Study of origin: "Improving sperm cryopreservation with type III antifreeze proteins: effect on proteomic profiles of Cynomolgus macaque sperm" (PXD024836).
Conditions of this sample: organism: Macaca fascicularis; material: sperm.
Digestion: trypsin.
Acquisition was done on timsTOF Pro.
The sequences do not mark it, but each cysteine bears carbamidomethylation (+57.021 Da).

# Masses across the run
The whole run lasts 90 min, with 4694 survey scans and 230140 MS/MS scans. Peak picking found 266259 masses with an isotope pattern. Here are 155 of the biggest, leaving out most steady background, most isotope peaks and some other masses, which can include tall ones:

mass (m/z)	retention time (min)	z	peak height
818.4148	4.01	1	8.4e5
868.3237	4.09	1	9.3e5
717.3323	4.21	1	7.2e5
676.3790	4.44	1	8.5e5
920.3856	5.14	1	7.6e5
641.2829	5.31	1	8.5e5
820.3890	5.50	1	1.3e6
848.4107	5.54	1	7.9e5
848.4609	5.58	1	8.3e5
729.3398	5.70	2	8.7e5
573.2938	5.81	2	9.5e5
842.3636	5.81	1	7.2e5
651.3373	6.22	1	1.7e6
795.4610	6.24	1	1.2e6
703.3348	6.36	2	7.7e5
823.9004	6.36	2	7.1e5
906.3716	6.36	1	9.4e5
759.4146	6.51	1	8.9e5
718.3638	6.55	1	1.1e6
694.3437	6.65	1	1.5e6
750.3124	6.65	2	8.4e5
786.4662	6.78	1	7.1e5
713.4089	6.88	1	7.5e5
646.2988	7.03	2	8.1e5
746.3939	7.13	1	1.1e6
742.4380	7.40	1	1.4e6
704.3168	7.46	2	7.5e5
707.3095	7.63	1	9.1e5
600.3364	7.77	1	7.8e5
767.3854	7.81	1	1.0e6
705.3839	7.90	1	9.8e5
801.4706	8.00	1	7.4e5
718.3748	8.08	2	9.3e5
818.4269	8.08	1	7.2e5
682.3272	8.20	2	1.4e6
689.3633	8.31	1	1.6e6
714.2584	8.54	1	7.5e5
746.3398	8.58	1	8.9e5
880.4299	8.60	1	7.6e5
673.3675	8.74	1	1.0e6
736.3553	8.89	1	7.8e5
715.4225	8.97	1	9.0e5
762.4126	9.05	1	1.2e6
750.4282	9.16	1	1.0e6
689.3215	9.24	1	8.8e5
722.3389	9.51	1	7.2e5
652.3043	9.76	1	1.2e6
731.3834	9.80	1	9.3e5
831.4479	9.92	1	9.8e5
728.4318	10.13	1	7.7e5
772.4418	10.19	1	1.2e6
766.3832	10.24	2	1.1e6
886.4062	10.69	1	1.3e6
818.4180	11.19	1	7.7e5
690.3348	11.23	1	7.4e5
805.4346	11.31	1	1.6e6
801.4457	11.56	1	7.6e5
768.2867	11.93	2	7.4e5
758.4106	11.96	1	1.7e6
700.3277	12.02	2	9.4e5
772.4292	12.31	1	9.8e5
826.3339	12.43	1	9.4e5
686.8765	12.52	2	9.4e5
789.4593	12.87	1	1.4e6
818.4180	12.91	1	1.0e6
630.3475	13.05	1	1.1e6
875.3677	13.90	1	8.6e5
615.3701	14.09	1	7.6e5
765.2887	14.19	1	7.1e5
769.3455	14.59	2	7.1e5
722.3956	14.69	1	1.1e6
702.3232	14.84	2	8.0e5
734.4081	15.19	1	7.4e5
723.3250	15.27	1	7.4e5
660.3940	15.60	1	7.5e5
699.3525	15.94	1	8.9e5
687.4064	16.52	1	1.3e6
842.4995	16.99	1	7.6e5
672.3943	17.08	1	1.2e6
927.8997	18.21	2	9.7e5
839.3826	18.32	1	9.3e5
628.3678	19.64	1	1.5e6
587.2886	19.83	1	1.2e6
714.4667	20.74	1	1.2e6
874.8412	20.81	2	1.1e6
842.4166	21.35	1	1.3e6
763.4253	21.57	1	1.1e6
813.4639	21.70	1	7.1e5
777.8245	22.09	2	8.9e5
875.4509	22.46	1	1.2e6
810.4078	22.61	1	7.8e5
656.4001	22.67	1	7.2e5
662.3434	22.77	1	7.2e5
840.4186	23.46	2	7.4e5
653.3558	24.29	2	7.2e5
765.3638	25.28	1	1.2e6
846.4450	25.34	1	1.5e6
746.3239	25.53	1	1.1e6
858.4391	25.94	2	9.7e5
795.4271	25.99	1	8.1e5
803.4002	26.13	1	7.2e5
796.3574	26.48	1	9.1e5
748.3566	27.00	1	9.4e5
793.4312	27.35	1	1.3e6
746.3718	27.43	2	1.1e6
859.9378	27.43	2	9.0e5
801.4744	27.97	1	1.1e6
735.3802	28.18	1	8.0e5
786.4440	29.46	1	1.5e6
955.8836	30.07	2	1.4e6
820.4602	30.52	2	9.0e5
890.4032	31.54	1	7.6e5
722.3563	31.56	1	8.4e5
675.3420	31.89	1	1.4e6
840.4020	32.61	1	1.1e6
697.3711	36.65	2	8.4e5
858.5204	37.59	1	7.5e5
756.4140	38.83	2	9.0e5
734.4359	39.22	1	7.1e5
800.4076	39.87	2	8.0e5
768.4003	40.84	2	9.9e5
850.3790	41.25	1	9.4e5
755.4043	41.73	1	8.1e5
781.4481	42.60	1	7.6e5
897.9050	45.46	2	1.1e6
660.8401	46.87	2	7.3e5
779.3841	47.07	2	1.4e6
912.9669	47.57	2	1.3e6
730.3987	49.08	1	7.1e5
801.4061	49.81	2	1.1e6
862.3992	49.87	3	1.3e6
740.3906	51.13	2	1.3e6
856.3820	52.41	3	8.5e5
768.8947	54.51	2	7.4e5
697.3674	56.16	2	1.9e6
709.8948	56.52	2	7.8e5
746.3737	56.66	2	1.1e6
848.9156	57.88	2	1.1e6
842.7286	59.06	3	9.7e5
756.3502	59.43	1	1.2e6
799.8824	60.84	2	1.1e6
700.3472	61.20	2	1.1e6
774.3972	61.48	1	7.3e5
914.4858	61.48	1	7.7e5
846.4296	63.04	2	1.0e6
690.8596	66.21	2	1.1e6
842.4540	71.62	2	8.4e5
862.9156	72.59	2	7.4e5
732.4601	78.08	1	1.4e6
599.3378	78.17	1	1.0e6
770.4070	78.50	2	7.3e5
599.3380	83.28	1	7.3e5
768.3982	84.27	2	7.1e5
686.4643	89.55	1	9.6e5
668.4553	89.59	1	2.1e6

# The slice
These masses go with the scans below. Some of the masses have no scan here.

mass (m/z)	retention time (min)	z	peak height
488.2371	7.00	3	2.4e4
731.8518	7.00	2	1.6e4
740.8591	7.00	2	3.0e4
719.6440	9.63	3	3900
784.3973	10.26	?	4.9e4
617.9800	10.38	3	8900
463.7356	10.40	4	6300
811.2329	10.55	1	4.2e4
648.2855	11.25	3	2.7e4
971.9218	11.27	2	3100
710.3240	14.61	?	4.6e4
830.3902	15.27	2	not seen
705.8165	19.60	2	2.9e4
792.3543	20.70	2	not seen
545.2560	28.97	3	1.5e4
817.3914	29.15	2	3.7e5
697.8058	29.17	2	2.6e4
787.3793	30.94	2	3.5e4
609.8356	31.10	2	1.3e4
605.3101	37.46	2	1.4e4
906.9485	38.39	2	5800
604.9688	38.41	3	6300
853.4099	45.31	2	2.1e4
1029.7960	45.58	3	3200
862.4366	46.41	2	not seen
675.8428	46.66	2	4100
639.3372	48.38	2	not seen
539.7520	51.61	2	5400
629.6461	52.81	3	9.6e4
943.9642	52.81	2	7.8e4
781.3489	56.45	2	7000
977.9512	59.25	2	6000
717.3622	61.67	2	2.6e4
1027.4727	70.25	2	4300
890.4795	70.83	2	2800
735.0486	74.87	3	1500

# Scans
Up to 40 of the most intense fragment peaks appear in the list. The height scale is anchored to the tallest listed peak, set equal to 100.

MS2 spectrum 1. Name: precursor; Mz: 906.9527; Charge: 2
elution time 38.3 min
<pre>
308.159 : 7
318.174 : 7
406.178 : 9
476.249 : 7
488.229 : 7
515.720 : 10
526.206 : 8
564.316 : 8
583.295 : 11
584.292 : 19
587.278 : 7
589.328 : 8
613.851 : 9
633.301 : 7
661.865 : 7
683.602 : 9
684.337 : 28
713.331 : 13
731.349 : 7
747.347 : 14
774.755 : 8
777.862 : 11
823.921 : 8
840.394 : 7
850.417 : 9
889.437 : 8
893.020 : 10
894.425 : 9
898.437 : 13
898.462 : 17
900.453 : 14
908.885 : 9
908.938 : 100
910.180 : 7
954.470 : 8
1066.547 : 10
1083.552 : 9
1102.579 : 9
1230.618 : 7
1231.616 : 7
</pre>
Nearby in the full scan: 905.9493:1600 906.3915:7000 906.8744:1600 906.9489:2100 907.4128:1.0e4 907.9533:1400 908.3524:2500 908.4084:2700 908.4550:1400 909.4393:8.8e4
Fragment assignments: y6 = 747.347, y10 = 1230.618, y11^2 = 684.337, y14^2 = 850.417, b5 = 583.295, b7 = 840.394, p-NH3^2 = 898.437, y10 isotope = 1231.616
ID: LFGQHEQLLNNLCAR
Confidence: 0.90

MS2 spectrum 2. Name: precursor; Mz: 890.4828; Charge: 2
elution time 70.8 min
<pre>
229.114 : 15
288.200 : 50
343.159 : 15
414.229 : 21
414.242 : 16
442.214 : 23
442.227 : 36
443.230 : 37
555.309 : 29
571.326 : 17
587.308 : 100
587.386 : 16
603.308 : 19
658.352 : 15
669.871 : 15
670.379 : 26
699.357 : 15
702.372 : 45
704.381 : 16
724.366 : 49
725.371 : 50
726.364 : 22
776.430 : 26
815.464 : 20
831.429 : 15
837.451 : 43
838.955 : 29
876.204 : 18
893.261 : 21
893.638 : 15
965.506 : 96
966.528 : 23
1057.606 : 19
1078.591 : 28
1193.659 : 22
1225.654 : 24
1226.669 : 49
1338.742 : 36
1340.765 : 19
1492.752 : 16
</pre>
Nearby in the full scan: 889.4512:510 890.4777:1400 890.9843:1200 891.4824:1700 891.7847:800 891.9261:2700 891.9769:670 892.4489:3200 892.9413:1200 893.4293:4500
Fragment assignments: y2 = 288.200, y5 = 587.308, y6 = 724.366, y7 = 837.451, y9 = 965.506, y10 = 1078.591, y11 = 1225.654, y12 = 1338.742, y12^2 = 669.871, y14^2 = 776.430, b2 = 229.114, b3 = 343.159, b4 = 442.227, b5 = 555.309, b6 = 702.372, b7 = 815.464, b11 = 1193.659, b14 = 1492.752, a4 = 414.229
ID: DINVIFLGALHPSDLR
Confidence: 0.99

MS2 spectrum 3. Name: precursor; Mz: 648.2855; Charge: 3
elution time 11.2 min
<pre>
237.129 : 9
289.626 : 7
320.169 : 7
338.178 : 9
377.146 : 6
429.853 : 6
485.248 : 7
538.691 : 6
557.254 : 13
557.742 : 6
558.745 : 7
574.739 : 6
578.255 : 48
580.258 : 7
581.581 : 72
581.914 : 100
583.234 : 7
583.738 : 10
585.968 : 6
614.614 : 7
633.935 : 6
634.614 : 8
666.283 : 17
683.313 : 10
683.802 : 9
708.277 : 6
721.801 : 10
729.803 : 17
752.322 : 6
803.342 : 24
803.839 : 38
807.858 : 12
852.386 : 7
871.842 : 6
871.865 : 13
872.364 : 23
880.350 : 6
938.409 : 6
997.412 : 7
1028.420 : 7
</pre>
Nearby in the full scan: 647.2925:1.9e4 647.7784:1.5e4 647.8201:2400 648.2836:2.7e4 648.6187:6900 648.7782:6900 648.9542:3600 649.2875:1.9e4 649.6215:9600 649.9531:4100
Fragment assignments: y5 = 578.255, y5^2 = 289.626, y9^2 = 557.254, y12^2 = 729.803, y13^2 = 803.342, y14^2 = 871.865, y14^3 = 581.581, b3 = 338.178, b4 = 485.248, b11^2 = 683.313, y3-NH3 = 377.146, b3-H2O = 320.169, y14^3 isotope = 581.914, y13^2 isotope = 803.839, y14^2 isotope = 872.364
ID: TVHFETDTYRDPSCSK
Confidence: 0.90

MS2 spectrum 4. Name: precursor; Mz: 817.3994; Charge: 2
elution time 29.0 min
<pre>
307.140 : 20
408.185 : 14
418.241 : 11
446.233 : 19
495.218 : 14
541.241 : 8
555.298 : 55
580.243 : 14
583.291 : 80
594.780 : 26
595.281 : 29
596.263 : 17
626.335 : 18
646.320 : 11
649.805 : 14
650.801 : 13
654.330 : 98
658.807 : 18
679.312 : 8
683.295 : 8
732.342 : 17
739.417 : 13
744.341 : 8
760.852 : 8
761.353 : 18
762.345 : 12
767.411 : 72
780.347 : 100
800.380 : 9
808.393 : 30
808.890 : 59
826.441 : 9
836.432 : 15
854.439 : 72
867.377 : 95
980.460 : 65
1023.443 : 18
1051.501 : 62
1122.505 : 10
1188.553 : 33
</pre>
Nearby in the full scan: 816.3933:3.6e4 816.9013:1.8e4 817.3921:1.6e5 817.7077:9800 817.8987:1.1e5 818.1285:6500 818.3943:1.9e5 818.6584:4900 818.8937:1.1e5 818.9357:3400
Fragment assignments: y2 = 307.140, y3 = 408.185, y4 = 495.218, y5 = 596.263, y6 = 683.295, y7 = 780.347, y8 = 867.377, y9 = 980.460, y10 = 1051.501, y11 = 1188.553, y11^2 = 594.780, y12^2 = 658.807, y13^2 = 732.342, y14^2 = 760.852, b4 = 446.233, b5 = 583.291, b6 = 654.330, b7 = 767.411, b8 = 854.439, b14^2 = 744.341, y12-H2O^2 = 649.805, b8-H2O = 836.432, a4 = 418.241, a5 = 555.298, a6 = 626.335, a7 = 739.417, p-H2O^2 = 808.393, y11^2 isotope = 595.281, p-H2O^2 isotope = 808.890
ID: LGFQHALSPSTSTCK
Confidence: 0.99

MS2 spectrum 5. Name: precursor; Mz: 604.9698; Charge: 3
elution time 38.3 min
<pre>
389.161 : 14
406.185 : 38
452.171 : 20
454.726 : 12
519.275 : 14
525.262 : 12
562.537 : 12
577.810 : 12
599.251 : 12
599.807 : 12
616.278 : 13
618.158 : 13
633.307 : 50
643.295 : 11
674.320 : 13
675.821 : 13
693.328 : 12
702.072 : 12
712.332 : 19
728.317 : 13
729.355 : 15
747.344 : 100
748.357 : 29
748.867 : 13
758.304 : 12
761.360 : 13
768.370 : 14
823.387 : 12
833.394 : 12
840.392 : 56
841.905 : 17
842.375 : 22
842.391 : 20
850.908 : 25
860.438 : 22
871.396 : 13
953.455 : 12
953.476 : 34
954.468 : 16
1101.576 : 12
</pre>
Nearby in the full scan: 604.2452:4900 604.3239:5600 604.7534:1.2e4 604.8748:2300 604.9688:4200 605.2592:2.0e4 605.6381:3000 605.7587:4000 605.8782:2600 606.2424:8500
Fragment assignments: y3 = 406.185, y4 = 519.275, y5 = 633.307, y6 = 747.344, y7 = 860.438, y9 = 1101.576, y12^2 = 748.357, b6 = 712.332, b7 = 840.392, b8 = 953.476, y3-NH3 = 389.161, y5-NH3 = 616.278, y11-NH3^2 = 675.821, y13-NH3^2 = 768.370, y14-NH3^2 = 841.905, b7-NH3 = 823.387, b9-NH3^2 = 525.262
ID: LFGQHEQLLNNLCAR
Confidence: 0.99

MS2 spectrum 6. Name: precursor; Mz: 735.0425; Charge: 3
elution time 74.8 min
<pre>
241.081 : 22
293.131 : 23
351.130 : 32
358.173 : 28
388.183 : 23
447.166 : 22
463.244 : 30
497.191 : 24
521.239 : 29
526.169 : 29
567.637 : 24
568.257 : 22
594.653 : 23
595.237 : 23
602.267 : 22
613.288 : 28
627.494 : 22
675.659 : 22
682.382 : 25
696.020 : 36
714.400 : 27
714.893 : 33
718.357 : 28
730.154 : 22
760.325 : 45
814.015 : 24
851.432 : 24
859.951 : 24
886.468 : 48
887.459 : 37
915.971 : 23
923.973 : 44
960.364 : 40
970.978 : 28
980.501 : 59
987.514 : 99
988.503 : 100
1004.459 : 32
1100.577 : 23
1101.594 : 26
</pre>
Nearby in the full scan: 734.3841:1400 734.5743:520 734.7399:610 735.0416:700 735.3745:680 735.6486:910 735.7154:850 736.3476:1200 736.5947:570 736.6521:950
Fragment assignments: y6 = 682.382, y8 = 886.468, y9 = 987.514, y13^2 = 714.400, y15^2 = 859.951, y16^2 = 923.973, y17^2 = 988.503, b5 = 613.288, b8 = 1004.459, y15-NH3^2 = 851.432
ID: VQEQQYLDVLTGFHLLDGK
Confidence: 0.99

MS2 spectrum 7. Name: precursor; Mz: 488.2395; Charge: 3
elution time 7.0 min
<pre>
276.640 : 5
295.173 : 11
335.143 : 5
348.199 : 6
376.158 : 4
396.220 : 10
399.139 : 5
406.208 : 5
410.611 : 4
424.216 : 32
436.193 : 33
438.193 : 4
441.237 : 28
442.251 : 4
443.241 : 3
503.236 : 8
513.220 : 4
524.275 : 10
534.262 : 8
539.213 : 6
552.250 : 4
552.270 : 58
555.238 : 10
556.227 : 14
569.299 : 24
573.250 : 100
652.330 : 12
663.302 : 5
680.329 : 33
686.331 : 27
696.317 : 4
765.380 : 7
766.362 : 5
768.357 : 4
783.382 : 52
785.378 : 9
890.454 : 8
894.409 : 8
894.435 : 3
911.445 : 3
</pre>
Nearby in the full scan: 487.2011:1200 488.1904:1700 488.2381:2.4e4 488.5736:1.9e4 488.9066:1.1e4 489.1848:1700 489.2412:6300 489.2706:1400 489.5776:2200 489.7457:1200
Fragment assignments: y2 = 335.143, y3 = 436.193, y4 = 573.250, y5 = 686.331, y6 = 783.382, y7 = 911.445, b4 = 424.216, b5 = 552.270, b6 = 680.329, b8 = 890.454, y4-H2O = 555.238, y4-NH3 = 556.227, y6-H2O = 765.380, y6-NH3 = 766.362, y7-NH3 = 894.409, b3-H2O = 295.173, b4-H2O = 406.208, b5-H2O = 534.262, b6-NH3 = 663.302, a4 = 396.220, a5 = 524.275, a6 = 652.330, int PIH = 348.199, int HTC = 399.139
ID: QLAE(-h2o)QQPIHTCR
Confidence: 0.80

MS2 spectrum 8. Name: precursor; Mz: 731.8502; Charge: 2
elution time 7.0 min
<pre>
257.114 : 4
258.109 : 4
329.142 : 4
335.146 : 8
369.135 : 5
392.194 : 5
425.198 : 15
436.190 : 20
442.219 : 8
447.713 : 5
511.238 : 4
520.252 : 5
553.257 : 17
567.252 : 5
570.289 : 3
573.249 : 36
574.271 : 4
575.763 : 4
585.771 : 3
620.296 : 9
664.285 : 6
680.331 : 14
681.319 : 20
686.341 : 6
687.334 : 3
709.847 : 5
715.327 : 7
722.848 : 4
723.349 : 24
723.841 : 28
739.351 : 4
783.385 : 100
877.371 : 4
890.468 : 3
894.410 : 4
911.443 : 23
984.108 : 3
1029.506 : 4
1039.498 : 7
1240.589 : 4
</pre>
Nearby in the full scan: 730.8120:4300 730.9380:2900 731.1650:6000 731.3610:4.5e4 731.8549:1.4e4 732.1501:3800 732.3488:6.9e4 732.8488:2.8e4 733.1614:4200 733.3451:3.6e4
Fragment assignments: y2 = 335.146, y3 = 436.190, y4 = 573.249, y5 = 686.341, y6 = 783.385, y6^2 = 392.194, y7 = 911.443, y8 = 1039.498, y8^2 = 520.252, y9^2 = 575.763, b6 = 680.331, b8 = 890.468, y7-NH3 = 894.410, y7-NH3^2 = 447.713, y9-NH3^2 = 567.252, p-H2O^2 = 722.848, p-NH3^2 = 723.349
ID: QLAE(-h2o)QQPIHTCR
Confidence: 0.85

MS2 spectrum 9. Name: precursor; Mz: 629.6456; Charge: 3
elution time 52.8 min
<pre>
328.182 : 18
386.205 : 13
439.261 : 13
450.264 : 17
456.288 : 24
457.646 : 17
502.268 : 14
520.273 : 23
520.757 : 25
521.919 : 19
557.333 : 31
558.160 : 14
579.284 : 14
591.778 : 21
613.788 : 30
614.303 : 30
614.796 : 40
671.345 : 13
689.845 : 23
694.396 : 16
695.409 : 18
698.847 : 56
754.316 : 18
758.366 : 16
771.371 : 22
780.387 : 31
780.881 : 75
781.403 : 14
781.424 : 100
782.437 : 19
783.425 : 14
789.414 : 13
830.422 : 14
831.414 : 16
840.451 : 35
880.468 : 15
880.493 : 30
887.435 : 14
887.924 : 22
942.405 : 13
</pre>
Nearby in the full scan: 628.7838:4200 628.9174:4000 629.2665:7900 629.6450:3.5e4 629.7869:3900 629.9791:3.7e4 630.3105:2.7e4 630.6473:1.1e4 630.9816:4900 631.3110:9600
Fragment assignments: y4 = 456.288, y5 = 557.333, y6 = 694.396, y7 = 781.424, y8 = 880.493, y9^2 = 520.757, y11^2 = 613.788, y13^2 = 698.847, y14^2 = 780.387, y16^2 = 887.435, b3 = 328.182, y4-NH3 = 439.261, y13-H2O^2 = 689.845, y14-H2O^2 = 771.371
ID: LDVYGIADCVSHTPALR
Confidence: 0.99

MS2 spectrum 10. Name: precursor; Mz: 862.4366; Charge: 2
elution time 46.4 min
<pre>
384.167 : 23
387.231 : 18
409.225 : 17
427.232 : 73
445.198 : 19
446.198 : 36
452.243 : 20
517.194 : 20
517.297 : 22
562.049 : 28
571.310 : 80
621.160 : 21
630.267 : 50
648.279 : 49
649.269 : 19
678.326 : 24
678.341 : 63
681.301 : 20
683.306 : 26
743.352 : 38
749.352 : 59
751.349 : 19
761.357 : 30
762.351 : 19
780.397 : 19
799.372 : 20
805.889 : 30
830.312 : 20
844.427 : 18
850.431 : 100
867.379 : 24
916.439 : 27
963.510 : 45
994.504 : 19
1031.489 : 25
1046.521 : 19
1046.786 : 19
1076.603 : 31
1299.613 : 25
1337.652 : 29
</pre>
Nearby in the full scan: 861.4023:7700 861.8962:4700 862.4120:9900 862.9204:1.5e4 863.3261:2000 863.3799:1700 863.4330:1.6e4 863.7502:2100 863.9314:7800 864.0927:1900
Fragment assignments: y6 = 678.341, y8 = 850.431, y9 = 963.510, y10 = 1076.603, y12 = 1337.652, y13^2 = 749.352, y14^2 = 805.889, b5 = 648.279, b6 = 761.357, b9 = 1046.521, y7-NH3 = 762.351, b5-H2O = 630.267, b6-H2O = 743.352
ID: IICCTLIATPVGYDK
Confidence: 0.99

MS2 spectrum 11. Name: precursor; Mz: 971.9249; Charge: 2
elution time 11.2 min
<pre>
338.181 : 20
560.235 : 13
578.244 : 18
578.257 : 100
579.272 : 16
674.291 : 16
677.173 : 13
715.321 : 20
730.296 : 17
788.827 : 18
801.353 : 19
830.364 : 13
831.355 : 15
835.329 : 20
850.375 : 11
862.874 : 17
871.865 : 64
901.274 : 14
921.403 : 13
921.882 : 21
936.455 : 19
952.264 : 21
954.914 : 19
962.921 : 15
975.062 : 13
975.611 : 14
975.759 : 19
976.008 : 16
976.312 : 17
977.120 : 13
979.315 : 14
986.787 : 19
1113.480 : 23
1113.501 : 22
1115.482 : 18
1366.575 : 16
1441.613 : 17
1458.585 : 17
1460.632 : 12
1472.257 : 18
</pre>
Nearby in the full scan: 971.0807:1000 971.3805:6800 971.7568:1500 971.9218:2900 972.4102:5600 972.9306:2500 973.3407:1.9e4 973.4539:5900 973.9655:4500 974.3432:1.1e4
Same neutral mass as scan 3, in a different charge state and at about the same time. Shared peaks include that scan's b3, y5 and y14^2.
Fragment assignments: y5 = 578.257, y9 = 1113.501, y14^2 = 871.865, y15^2 = 921.403, b3 = 338.181, b7 = 830.364, y14-H2O^2 = 862.874, b11-H2O^2 = 674.291, p-H2O^2 = 962.921
ID: TVHFETDTYRDPSCSK
Confidence: 0.90

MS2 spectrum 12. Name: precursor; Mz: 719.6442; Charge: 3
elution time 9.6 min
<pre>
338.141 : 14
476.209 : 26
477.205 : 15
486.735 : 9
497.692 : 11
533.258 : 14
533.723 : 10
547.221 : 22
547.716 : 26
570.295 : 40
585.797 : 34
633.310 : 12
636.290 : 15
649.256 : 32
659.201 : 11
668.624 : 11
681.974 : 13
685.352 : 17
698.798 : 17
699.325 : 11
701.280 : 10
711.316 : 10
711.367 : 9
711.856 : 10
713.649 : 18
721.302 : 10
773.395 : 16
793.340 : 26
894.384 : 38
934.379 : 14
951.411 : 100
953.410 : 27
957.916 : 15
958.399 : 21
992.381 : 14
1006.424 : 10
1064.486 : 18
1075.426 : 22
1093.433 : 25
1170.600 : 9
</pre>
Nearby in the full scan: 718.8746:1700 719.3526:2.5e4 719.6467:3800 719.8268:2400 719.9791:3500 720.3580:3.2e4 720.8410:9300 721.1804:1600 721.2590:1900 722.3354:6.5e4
Fragment assignments: y5 = 633.310, y6 = 793.340, y7 = 894.384, y8 = 951.411, y8^2 = 476.209, y9 = 1064.486, b6 = 649.256, b9 = 992.381, b10 = 1093.433, b10^2 = 547.221, y8-NH3 = 934.379, b10-H2O = 1075.426, p-H2O^3 = 713.649
ID: DKGCSTLDDTIGTCNDEKK
Confidence: 0.90

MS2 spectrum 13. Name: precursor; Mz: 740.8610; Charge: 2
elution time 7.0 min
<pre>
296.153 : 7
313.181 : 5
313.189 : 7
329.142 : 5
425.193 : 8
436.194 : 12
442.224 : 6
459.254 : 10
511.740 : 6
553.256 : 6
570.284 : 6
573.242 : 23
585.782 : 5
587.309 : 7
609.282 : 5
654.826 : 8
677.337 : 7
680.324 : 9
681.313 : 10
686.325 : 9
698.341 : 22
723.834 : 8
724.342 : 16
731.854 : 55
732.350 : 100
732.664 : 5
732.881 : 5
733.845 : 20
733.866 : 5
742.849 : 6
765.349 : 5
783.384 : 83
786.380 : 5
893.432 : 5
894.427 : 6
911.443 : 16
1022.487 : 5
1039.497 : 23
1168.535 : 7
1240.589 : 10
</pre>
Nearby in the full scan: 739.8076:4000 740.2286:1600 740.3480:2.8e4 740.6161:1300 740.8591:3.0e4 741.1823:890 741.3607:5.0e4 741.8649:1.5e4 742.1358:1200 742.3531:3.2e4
Against scan 8, this peptide measures about 18.02 Da heavier. The peaks in common include that scan's y3, y5, y6, y7 and y8. Shifted by that mass: that scan's b6 to 698.341.
Fragment assignments: y3 = 436.194, y5 = 686.325, y6 = 783.384, y7 = 911.443, y8 = 1039.497, y9 = 1168.535, b3 = 313.189, b4 = 442.224, b5 = 570.284, b6 = 698.341, y7-H2O = 893.432, y7-NH3 = 894.427, y8-NH3 = 1022.487, y8-NH3^2 = 511.740, b3-NH3 = 296.153, b4-NH3 = 425.193, b5-NH3 = 553.256, b6-H2O = 680.324, b6-NH3 = 681.313, p-H2O^2 = 731.854, p-NH3^2 = 732.350, int AEQ = 329.142
ID: QLAEQQPIHTCR
Confidence: 0.90

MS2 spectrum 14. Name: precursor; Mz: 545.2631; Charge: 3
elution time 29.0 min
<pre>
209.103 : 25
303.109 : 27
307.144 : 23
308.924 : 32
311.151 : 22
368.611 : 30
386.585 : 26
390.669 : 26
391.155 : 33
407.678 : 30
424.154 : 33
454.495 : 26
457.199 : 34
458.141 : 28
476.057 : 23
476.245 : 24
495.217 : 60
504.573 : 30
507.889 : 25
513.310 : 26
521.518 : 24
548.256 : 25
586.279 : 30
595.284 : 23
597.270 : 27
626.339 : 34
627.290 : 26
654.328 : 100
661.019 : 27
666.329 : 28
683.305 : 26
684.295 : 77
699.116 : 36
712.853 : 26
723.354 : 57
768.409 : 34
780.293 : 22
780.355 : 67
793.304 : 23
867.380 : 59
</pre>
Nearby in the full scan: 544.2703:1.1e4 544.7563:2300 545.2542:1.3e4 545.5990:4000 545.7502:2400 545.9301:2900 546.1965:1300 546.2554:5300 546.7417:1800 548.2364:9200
The same neutral mass as scan 4, in a different charge state and at about the same time. Shared peaks include that scan's b6, y2, y4, y6, y7 and y8.
Fragment assignments: y2 = 307.144, y4 = 495.217, y6 = 683.305, y7 = 780.355, y8 = 867.380, b6 = 654.328, y11-NH3^2 = 586.279, y13-H2O^2 = 723.354, a6 = 626.339
ID: LGFQHALSPSTSTCK
Confidence: 0.90

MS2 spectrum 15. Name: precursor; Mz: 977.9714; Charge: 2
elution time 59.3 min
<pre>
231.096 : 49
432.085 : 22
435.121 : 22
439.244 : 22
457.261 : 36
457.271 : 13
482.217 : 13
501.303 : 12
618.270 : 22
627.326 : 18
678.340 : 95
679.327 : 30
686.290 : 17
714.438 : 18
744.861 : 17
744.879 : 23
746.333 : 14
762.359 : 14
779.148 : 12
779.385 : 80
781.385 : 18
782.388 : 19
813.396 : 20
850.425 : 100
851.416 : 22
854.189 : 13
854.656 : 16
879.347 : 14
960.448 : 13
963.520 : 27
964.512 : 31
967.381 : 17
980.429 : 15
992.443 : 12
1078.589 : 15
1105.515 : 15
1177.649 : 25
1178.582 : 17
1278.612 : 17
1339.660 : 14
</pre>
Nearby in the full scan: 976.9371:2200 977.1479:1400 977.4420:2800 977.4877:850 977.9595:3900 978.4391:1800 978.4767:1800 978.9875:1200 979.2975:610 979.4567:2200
Fragment assignments: y4 = 482.217, y6 = 678.340, y7 = 779.385, y8 = 850.425, y9 = 963.520, y11 = 1177.649, b2 = 231.096, b4 = 457.261, y7-NH3 = 762.359, b4-H2O = 439.244
ID: TEIICCTLIATPVGYDK isolated at M+1
Confidence: 0.90

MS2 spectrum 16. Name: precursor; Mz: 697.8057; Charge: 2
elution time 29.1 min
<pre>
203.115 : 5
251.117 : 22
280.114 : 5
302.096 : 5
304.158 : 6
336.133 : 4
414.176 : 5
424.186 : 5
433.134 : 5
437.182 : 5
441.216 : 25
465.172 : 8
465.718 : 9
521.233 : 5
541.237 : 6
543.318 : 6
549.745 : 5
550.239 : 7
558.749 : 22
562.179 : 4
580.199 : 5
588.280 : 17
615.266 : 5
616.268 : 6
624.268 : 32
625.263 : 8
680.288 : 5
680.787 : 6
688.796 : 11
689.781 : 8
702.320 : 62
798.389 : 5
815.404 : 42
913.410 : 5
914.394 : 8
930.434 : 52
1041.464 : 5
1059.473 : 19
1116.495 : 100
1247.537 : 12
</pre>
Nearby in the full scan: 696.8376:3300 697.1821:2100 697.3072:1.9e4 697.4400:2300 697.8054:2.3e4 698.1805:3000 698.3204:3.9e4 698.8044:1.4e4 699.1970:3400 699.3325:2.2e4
Fragment assignments: y2 = 304.158, y3 = 441.216, y4 = 588.280, y5 = 702.320, y6 = 815.404, y7 = 930.434, y7^2 = 465.718, y8 = 1059.473, y9 = 1116.495, y9^2 = 558.749, y10 = 1247.537, y10^2 = 624.268, b3 = 336.133, b4 = 465.172, b5 = 580.199, y3-NH3 = 424.186, y6-NH3 = 798.389, y7-NH3 = 913.410, y8-H2O = 1041.464, y8-H2O^2 = 521.233, y9-H2O^2 = 549.745, y9-NH3^2 = 550.239, y10-H2O^2 = 615.266, b5-H2O = 562.179, a2 = 251.117, a4 = 437.182, p-H2O^2 = 688.796, int GED = 302.096, int MGED = 433.134
ID: FMGEDLNFHER
Confidence: 0.99

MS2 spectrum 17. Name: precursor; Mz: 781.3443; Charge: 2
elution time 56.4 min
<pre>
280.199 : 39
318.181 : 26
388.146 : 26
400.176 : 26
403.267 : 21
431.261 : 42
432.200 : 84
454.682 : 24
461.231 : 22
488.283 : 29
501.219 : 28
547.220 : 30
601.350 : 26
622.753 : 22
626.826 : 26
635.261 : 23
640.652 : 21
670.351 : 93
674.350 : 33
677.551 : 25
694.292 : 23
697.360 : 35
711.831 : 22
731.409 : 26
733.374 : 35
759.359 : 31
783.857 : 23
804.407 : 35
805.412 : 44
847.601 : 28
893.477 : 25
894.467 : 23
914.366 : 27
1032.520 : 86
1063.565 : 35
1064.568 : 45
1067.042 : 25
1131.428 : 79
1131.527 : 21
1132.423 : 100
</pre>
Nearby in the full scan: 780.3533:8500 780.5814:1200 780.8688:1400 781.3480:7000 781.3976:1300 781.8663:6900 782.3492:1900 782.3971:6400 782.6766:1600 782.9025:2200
Fragment assignments: y3 = 432.200, y4 = 547.220, y5 = 694.292, y7 = 914.366, y9 = 1131.428, y10^2 = 622.753, b3 = 318.181, b4 = 431.261, b5 = 488.283, a4 = 403.267, y9 isotope = 1132.423
ID: FGIIGCGYFDPCR
Confidence: 0.99

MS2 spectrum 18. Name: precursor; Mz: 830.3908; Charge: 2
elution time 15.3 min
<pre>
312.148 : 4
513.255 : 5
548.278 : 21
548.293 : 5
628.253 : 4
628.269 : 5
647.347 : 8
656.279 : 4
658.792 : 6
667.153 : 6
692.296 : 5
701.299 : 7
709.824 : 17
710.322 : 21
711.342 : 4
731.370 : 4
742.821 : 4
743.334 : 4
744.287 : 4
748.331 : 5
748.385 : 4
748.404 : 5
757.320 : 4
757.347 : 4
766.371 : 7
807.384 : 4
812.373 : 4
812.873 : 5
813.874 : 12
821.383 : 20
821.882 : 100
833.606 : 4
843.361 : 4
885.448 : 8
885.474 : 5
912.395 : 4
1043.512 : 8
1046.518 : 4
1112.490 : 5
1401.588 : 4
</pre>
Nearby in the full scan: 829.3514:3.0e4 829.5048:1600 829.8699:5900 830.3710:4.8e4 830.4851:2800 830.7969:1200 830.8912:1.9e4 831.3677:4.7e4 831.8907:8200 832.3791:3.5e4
Fragment assignments: y4 = 548.293, y5 = 647.347, y6 = 748.404, y7 = 885.448, y9 = 1043.512, y12^2 = 709.824, y13^2 = 766.371, b8 = 912.395, b10 = 1112.490, b13^2 = 757.347, y6-NH3 = 731.370, y9-H2O^2 = 513.255, y12-NH3^2 = 701.299, b3-NH3 = 312.148, b6-H2O = 656.279, b7-H2O = 757.320, b11-NH3^2 = 628.269, b12-NH3^2 = 692.296, b13-H2O^2 = 748.331, p-H2O^2 = 821.383, p-NH3^2 = 821.882, y12^2 isotope = 710.322
ID: QISQCGTHTVCQLK
Confidence: 0.99

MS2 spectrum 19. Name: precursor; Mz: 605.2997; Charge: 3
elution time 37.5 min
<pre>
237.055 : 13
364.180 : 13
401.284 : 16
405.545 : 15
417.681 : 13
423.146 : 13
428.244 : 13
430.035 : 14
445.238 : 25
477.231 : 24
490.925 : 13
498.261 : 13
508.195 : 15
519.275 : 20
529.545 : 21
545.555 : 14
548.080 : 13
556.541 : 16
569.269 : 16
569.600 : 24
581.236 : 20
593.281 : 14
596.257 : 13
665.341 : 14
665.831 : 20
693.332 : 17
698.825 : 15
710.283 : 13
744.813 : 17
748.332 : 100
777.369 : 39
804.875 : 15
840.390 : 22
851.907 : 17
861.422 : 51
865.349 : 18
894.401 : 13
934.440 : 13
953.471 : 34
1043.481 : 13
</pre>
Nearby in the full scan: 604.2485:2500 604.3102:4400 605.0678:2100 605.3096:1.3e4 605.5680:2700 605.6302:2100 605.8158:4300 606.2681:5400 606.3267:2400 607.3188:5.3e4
Relative to scan 5, the neutral mass is about 0.99 Da heavier. The peaks in common include scan 5's b7 and b8. Moved by the same mass: scan 5's y6 to 748.332, y7 to 861.422.
Fragment assignments: y6 = 748.332, y7 = 861.422, y13^2 = 777.369, b7 = 840.390, b8 = 953.471
ID: LFGQHEQLLNN(deam)LCAR
Confidence: 0.70
Could also be: LFGQHEQLLN(deam)NLCAR (confidence 0.20)
Same sequence; the site is what is uncertain.

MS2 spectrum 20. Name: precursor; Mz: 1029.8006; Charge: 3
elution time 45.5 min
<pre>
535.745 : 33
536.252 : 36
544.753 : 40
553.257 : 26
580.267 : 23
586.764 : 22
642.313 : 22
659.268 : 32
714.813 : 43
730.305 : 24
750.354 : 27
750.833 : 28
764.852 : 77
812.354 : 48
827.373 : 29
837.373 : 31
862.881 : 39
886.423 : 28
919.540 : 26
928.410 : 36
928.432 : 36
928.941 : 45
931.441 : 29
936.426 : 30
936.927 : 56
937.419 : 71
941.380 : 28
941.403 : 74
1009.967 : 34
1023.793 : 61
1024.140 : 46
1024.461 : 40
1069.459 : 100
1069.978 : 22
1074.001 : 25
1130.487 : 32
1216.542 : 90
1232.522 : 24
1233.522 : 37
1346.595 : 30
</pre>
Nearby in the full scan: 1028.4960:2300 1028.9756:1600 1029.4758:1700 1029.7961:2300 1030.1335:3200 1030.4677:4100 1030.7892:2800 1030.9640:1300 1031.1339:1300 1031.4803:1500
Fragment assignments: y6 = 812.354, y7 = 941.403, y8 = 1069.459, y9 = 1232.522, y16^2 = 936.426, b6 = 659.268, b7 = 730.305, b11^2 = 544.753, b12 = 1216.542, b14^2 = 714.813, b19^2 = 928.432, b20^2 = 1009.967, b21^2 = 1074.001, b11-H2O^2 = 535.745, b17-H2O^2 = 827.373, b18-H2O^2 = 862.881, p-H2O^3 = 1023.793, p-NH3^3 = 1024.140, b19^2 isotope = 928.941, y16^2 isotope = 936.927, y9 isotope = 1233.522
ID: YHGDSVASLGTQPDVGSALYQENYEQMK
Confidence: 0.90

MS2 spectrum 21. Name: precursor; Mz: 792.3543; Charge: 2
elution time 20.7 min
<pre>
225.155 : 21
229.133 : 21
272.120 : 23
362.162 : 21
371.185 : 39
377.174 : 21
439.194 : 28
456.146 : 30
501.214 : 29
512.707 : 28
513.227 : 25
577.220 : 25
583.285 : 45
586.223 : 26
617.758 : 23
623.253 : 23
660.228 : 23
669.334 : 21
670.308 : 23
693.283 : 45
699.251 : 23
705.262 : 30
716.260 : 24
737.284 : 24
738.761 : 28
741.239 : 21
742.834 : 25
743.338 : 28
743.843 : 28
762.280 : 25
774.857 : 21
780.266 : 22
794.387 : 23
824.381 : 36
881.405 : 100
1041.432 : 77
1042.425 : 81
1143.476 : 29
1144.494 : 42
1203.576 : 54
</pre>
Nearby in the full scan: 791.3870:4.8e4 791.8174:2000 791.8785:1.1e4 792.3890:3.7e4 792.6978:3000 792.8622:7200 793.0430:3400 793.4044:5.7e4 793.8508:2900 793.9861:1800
Fragment assignments: y4 = 583.285, y5 = 670.308, y7 = 824.381, y8 = 881.405, y9 = 1041.432, y13^2 = 693.283, b4 = 371.185, y9-NH3^2 = 512.707, int VDG = 272.120
ID: VVDGATCGPGSYCLK
Confidence: 0.90

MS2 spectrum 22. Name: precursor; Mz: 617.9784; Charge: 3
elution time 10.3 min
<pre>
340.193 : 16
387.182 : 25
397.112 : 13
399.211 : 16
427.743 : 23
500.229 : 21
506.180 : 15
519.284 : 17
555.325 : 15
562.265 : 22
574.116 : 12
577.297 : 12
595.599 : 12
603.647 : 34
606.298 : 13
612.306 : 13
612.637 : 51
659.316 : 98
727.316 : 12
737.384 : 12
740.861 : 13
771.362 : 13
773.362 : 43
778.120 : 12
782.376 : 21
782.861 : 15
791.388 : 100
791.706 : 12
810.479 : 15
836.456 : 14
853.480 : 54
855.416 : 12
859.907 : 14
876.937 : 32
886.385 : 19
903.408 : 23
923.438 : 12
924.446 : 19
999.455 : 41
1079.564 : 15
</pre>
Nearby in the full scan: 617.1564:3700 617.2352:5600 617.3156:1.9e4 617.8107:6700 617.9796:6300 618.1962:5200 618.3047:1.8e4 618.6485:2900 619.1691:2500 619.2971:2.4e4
Fragment assignments: y3 = 399.211, y4 = 562.265, y5 = 659.316, y6 = 773.362, y6^2 = 387.182, y8 = 999.455, y8^2 = 500.229, y12^2 = 740.861, y13^2 = 791.388, y14^2 = 876.937, b7 = 853.480, b9 = 1079.564, y13-H2O^2 = 782.376, y13-NH3^2 = 782.861, b7-NH3 = 836.456, p-NH3^3 = 612.306
ID: VK(carb)TDRPLPENPYHSR
Confidence: 0.85

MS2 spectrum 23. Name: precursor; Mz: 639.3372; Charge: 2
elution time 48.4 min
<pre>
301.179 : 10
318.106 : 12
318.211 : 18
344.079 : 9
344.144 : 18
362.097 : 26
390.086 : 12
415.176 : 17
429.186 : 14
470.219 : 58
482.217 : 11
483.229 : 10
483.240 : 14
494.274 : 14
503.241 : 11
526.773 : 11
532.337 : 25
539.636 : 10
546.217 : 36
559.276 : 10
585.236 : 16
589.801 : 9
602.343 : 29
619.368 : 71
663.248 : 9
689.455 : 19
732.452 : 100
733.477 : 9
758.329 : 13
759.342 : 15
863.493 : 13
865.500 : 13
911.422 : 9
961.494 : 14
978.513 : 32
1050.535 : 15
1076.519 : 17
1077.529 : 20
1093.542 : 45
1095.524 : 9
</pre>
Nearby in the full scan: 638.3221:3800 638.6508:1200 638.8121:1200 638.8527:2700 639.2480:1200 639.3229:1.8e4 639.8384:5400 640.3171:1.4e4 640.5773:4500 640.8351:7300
Fragment assignments: y2 = 318.211, y4 = 532.337, y5 = 619.368, y6 = 732.452, y7 = 863.493, y8 = 978.513, y9 = 1093.542, b4 = 415.176, b5 = 546.217, y2-NH3 = 301.179, y5-NH3 = 602.343, y8-NH3 = 961.494, y9-NH3 = 1076.519, int DDM = 362.097, y9-NH3 isotope = 1077.529
ID: ALDDMISTLK(carb)K
Confidence: 0.70
Could also be: ALDDMISTLKK(carb) (confidence 0.20)
Same sequence; the site is what is uncertain.

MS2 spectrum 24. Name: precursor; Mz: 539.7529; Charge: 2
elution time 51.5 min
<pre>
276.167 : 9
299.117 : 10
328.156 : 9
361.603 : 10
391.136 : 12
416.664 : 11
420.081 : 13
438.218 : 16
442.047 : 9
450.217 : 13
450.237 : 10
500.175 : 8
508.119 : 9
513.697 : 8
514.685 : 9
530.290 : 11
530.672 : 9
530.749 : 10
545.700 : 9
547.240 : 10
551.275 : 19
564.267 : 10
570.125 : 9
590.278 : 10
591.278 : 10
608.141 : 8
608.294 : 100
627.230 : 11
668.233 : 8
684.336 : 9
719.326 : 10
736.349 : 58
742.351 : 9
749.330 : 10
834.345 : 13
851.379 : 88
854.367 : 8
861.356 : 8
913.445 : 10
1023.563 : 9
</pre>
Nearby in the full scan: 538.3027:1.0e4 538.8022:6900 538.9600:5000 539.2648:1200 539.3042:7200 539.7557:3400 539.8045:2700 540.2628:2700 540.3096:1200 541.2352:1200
Fragment assignments: y2 = 276.167, y4 = 450.237, y5 = 551.275, y6 = 608.294, y7 = 736.349, y8 = 851.379, y6-H2O = 590.278, y6-NH3 = 591.278, y7-NH3 = 719.326, y8-NH3 = 834.345, p-H2O^2 = 530.749
ID: GAVDQGTSSTR
Confidence: 0.99

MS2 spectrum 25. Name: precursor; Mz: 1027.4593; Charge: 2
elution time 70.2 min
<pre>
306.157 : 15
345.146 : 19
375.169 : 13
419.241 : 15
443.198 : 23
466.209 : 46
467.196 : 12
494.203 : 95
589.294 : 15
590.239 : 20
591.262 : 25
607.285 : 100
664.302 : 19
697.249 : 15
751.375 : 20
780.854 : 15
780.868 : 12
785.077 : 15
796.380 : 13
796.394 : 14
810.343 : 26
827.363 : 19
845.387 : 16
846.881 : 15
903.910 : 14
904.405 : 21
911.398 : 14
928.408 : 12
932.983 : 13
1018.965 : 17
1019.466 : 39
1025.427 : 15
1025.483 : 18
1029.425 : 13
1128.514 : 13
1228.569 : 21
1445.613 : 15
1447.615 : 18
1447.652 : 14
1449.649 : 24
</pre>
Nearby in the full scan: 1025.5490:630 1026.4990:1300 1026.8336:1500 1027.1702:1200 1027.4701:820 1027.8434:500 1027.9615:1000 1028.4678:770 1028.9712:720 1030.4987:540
Fragment assignments: y2 = 306.157, y3 = 419.241, y6 = 796.394, y12 = 1447.652, y13^2 = 780.868, b4 = 494.203, b5 = 607.285, b6 = 664.302, b7 = 827.363, b8 = 928.408, b3-H2O = 345.146, b7-NH3 = 810.343, b8-NH3 = 911.398, b9-H2O = 1025.427, a4 = 466.209, p-NH3^2 = 1018.965, p-NH3^2 isotope = 1019.466
ID: FTNMLGYTDSQFTELMR
Confidence: 0.99

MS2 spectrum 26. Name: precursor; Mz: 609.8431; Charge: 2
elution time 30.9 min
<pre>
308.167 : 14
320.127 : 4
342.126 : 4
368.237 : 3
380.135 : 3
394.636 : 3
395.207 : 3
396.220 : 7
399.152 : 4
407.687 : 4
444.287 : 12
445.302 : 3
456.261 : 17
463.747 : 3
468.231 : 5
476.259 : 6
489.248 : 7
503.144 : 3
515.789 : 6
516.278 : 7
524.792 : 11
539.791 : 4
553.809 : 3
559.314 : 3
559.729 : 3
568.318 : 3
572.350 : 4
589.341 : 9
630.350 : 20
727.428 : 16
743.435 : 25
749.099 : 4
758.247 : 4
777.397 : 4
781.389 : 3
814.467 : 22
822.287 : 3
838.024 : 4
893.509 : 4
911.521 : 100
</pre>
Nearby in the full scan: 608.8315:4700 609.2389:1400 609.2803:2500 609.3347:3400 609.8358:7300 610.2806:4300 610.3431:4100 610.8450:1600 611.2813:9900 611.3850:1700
Fragment assignments: y4 = 444.287, y5 = 559.314, y6 = 630.350, y7 = 743.435, y8 = 814.467, y9 = 911.521, y9^2 = 456.261, y10^2 = 524.792, b3 = 308.167, b5 = 476.259, b6 = 589.341, y9-H2O = 893.509, y10-H2O^2 = 515.789, y10-NH3^2 = 516.278
ID: LGHPALADVLGR
Confidence: 0.99

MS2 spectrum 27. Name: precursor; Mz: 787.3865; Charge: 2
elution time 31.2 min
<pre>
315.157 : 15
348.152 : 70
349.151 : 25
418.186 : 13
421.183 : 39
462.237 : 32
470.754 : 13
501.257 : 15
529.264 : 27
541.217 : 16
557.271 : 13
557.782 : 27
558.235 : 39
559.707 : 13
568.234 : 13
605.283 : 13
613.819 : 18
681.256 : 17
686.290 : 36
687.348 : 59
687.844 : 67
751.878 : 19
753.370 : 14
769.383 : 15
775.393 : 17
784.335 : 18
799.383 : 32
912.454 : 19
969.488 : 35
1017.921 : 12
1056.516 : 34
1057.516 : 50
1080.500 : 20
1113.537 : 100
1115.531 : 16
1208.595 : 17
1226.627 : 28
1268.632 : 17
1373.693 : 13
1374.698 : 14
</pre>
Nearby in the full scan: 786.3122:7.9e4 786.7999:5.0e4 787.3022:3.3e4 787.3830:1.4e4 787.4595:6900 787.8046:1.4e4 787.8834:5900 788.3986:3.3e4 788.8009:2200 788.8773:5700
Fragment assignments: y3 = 421.183, y4 = 558.235, y5 = 686.290, y6 = 799.383, y7 = 912.454, y8 = 969.488, y9 = 1056.516, y10 = 1113.537, y10^2 = 557.271, y11 = 1226.627, y11^2 = 613.819, y12 = 1373.693, y12^2 = 687.348, y13^2 = 751.878, b3 = 348.152, b6 = 605.283, b8 = 775.393, y4-NH3 = 541.217, y11-H2O = 1208.595, y12^2 isotope = 687.844, y12 isotope = 1374.698
ID: AEFLGSGLLQHNCK
Confidence: 0.99

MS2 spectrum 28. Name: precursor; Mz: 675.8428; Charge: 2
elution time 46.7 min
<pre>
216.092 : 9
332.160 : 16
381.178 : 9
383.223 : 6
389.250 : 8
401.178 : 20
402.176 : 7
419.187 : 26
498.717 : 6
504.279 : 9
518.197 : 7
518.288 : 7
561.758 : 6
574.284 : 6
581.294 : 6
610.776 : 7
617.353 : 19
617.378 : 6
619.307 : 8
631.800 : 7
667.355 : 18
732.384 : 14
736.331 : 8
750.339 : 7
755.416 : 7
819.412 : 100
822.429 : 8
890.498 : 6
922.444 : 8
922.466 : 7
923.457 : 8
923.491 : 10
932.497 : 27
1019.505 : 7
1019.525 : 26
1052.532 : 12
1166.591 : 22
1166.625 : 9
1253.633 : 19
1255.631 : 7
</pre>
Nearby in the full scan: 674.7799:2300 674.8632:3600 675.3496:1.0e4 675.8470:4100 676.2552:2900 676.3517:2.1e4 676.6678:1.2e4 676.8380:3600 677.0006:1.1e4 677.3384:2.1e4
Fragment assignments: y3 = 389.250, y4 = 518.288, y5 = 617.353, y6 = 732.384, y7 = 819.412, y8 = 932.497, y9 = 1019.525, y10 = 1166.591, y11 = 1253.633, b3 = 332.160, b4 = 419.187, b6 = 619.307, b4-H2O = 401.178
ID: PSFSISDVETIR
Confidence: 0.99

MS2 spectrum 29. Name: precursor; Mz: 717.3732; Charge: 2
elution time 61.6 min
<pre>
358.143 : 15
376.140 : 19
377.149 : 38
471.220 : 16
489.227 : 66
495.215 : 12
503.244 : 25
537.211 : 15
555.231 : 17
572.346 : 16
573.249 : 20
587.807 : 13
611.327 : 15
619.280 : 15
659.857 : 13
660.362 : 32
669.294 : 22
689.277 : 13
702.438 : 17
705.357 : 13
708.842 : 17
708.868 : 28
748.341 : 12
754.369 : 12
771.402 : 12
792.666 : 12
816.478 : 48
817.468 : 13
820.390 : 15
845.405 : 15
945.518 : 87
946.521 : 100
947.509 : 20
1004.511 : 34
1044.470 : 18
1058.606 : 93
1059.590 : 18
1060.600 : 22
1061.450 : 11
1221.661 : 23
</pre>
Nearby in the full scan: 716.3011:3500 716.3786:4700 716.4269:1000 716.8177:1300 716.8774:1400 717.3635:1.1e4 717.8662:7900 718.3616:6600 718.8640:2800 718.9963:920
Fragment assignments: y6 = 702.438, y7 = 816.478, y8 = 945.518, y9 = 1058.606, y10 = 1221.661, y10^2 = 611.327, y11^2 = 659.857, b4 = 489.227, b7 = 845.405, b3-H2O = 358.143, b4-H2O = 471.220, b9-NH3 = 1044.470, p-NH3^2 = 708.868, int PYLE = 503.244, y8 isotope = 946.521
ID: DPYLENLDTIIK
Confidence: 0.99

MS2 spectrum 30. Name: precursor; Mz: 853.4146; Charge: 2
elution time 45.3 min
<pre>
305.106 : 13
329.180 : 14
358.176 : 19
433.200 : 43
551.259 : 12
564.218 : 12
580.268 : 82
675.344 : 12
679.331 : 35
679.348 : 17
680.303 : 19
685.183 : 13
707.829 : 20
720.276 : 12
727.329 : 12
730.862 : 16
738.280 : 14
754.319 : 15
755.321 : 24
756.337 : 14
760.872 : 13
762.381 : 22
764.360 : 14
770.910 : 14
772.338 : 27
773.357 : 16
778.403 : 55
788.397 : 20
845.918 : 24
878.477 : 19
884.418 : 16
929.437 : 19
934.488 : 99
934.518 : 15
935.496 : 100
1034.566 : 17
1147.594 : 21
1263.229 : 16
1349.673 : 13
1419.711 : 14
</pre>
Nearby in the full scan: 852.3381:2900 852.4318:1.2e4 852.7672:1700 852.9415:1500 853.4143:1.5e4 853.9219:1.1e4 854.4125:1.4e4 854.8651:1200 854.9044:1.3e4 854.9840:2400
Fragment assignments: y4 = 433.200, y5 = 580.268, y6 = 679.348, y7 = 778.403, y9 = 934.488, y11 = 1147.594, y13 = 1349.673, y13^2 = 675.344, b7 = 772.338, y3-H2O = 358.176, y14-H2O^2 = 730.862, b7-H2O = 754.319, b7-NH3 = 755.321, a3 = 329.180, y9 isotope = 935.496
ID: NLESDNVGVVVFGNDK
Confidence: 0.90

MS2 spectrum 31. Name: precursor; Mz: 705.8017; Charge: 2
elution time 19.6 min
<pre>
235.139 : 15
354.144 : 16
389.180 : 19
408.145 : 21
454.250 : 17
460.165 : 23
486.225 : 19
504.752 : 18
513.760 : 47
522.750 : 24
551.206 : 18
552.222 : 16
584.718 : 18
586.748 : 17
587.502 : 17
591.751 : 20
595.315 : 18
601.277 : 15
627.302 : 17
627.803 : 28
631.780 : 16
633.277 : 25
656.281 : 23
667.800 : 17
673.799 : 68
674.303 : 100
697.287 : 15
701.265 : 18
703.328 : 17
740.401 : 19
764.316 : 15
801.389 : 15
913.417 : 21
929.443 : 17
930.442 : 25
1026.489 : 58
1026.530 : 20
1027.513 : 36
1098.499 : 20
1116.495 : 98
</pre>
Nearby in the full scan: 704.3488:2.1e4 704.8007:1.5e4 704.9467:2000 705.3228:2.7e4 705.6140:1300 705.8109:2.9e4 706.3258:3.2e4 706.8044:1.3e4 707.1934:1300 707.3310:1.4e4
Fragment assignments: y7 = 930.442, y9 = 1116.495, y7-NH3 = 913.417, y9-H2O = 1098.499, p-NH3^2 = 697.287
ID: FM(ox)GEDLNFHER
Confidence: 0.60

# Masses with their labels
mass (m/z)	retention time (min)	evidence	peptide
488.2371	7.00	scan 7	QLAE(-h2o)QQPIHTCR (uncertain)
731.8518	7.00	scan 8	QLAE(-h2o)QQPIHTCR
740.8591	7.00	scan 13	QLAEQQPIHTCR
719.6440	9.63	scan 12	DKGCSTLDDTIGTCNDEKK
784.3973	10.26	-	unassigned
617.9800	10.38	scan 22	VK(carb)TDRPLPENPYHSR
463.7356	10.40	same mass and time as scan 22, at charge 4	VK(carb)TDRPLPENPYHSR
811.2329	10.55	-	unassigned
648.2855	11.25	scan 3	TVHFETDTYRDPSCSK
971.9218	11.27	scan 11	TVHFETDTYRDPSCSK
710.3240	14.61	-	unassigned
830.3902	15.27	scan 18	QISQCGTHTVCQLK
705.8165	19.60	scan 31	FM(ox)GEDLNFHER (uncertain)
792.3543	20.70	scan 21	VVDGATCGPGSYCLK
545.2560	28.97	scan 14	LGFQHALSPSTSTCK
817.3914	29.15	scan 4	LGFQHALSPSTSTCK
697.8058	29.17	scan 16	FMGEDLNFHER
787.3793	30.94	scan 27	AEFLGSGLLQHNCK
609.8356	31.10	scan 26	LGHPALADVLGR
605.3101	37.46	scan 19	LFGQHEQLLNN(deam)LCAR (site uncertain)
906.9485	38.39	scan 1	LFGQHEQLLNNLCAR
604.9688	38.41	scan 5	LFGQHEQLLNNLCAR
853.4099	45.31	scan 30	NLESDNVGVVVFGNDK
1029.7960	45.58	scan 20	YHGDSVASLGTQPDVGSALYQENYEQMK
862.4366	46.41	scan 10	IICCTLIATPVGYDK
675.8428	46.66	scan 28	PSFSISDVETIR
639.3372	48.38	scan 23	ALDDMISTLK(carb)K (site uncertain)
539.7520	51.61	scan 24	GAVDQGTSSTR
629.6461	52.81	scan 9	LDVYGIADCVSHTPALR
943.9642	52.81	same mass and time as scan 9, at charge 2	LDVYGIADCVSHTPALR
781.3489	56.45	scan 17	FGIIGCGYFDPCR
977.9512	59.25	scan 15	TEIICCTLIATPVGYDK isolated at M+1
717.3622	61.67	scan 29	DPYLENLDTIIK
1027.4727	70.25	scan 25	FTNMLGYTDSQFTELMR
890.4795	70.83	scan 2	DINVIFLGALHPSDLR
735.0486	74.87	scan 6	VQEQQYLDVLTGFHLLDGK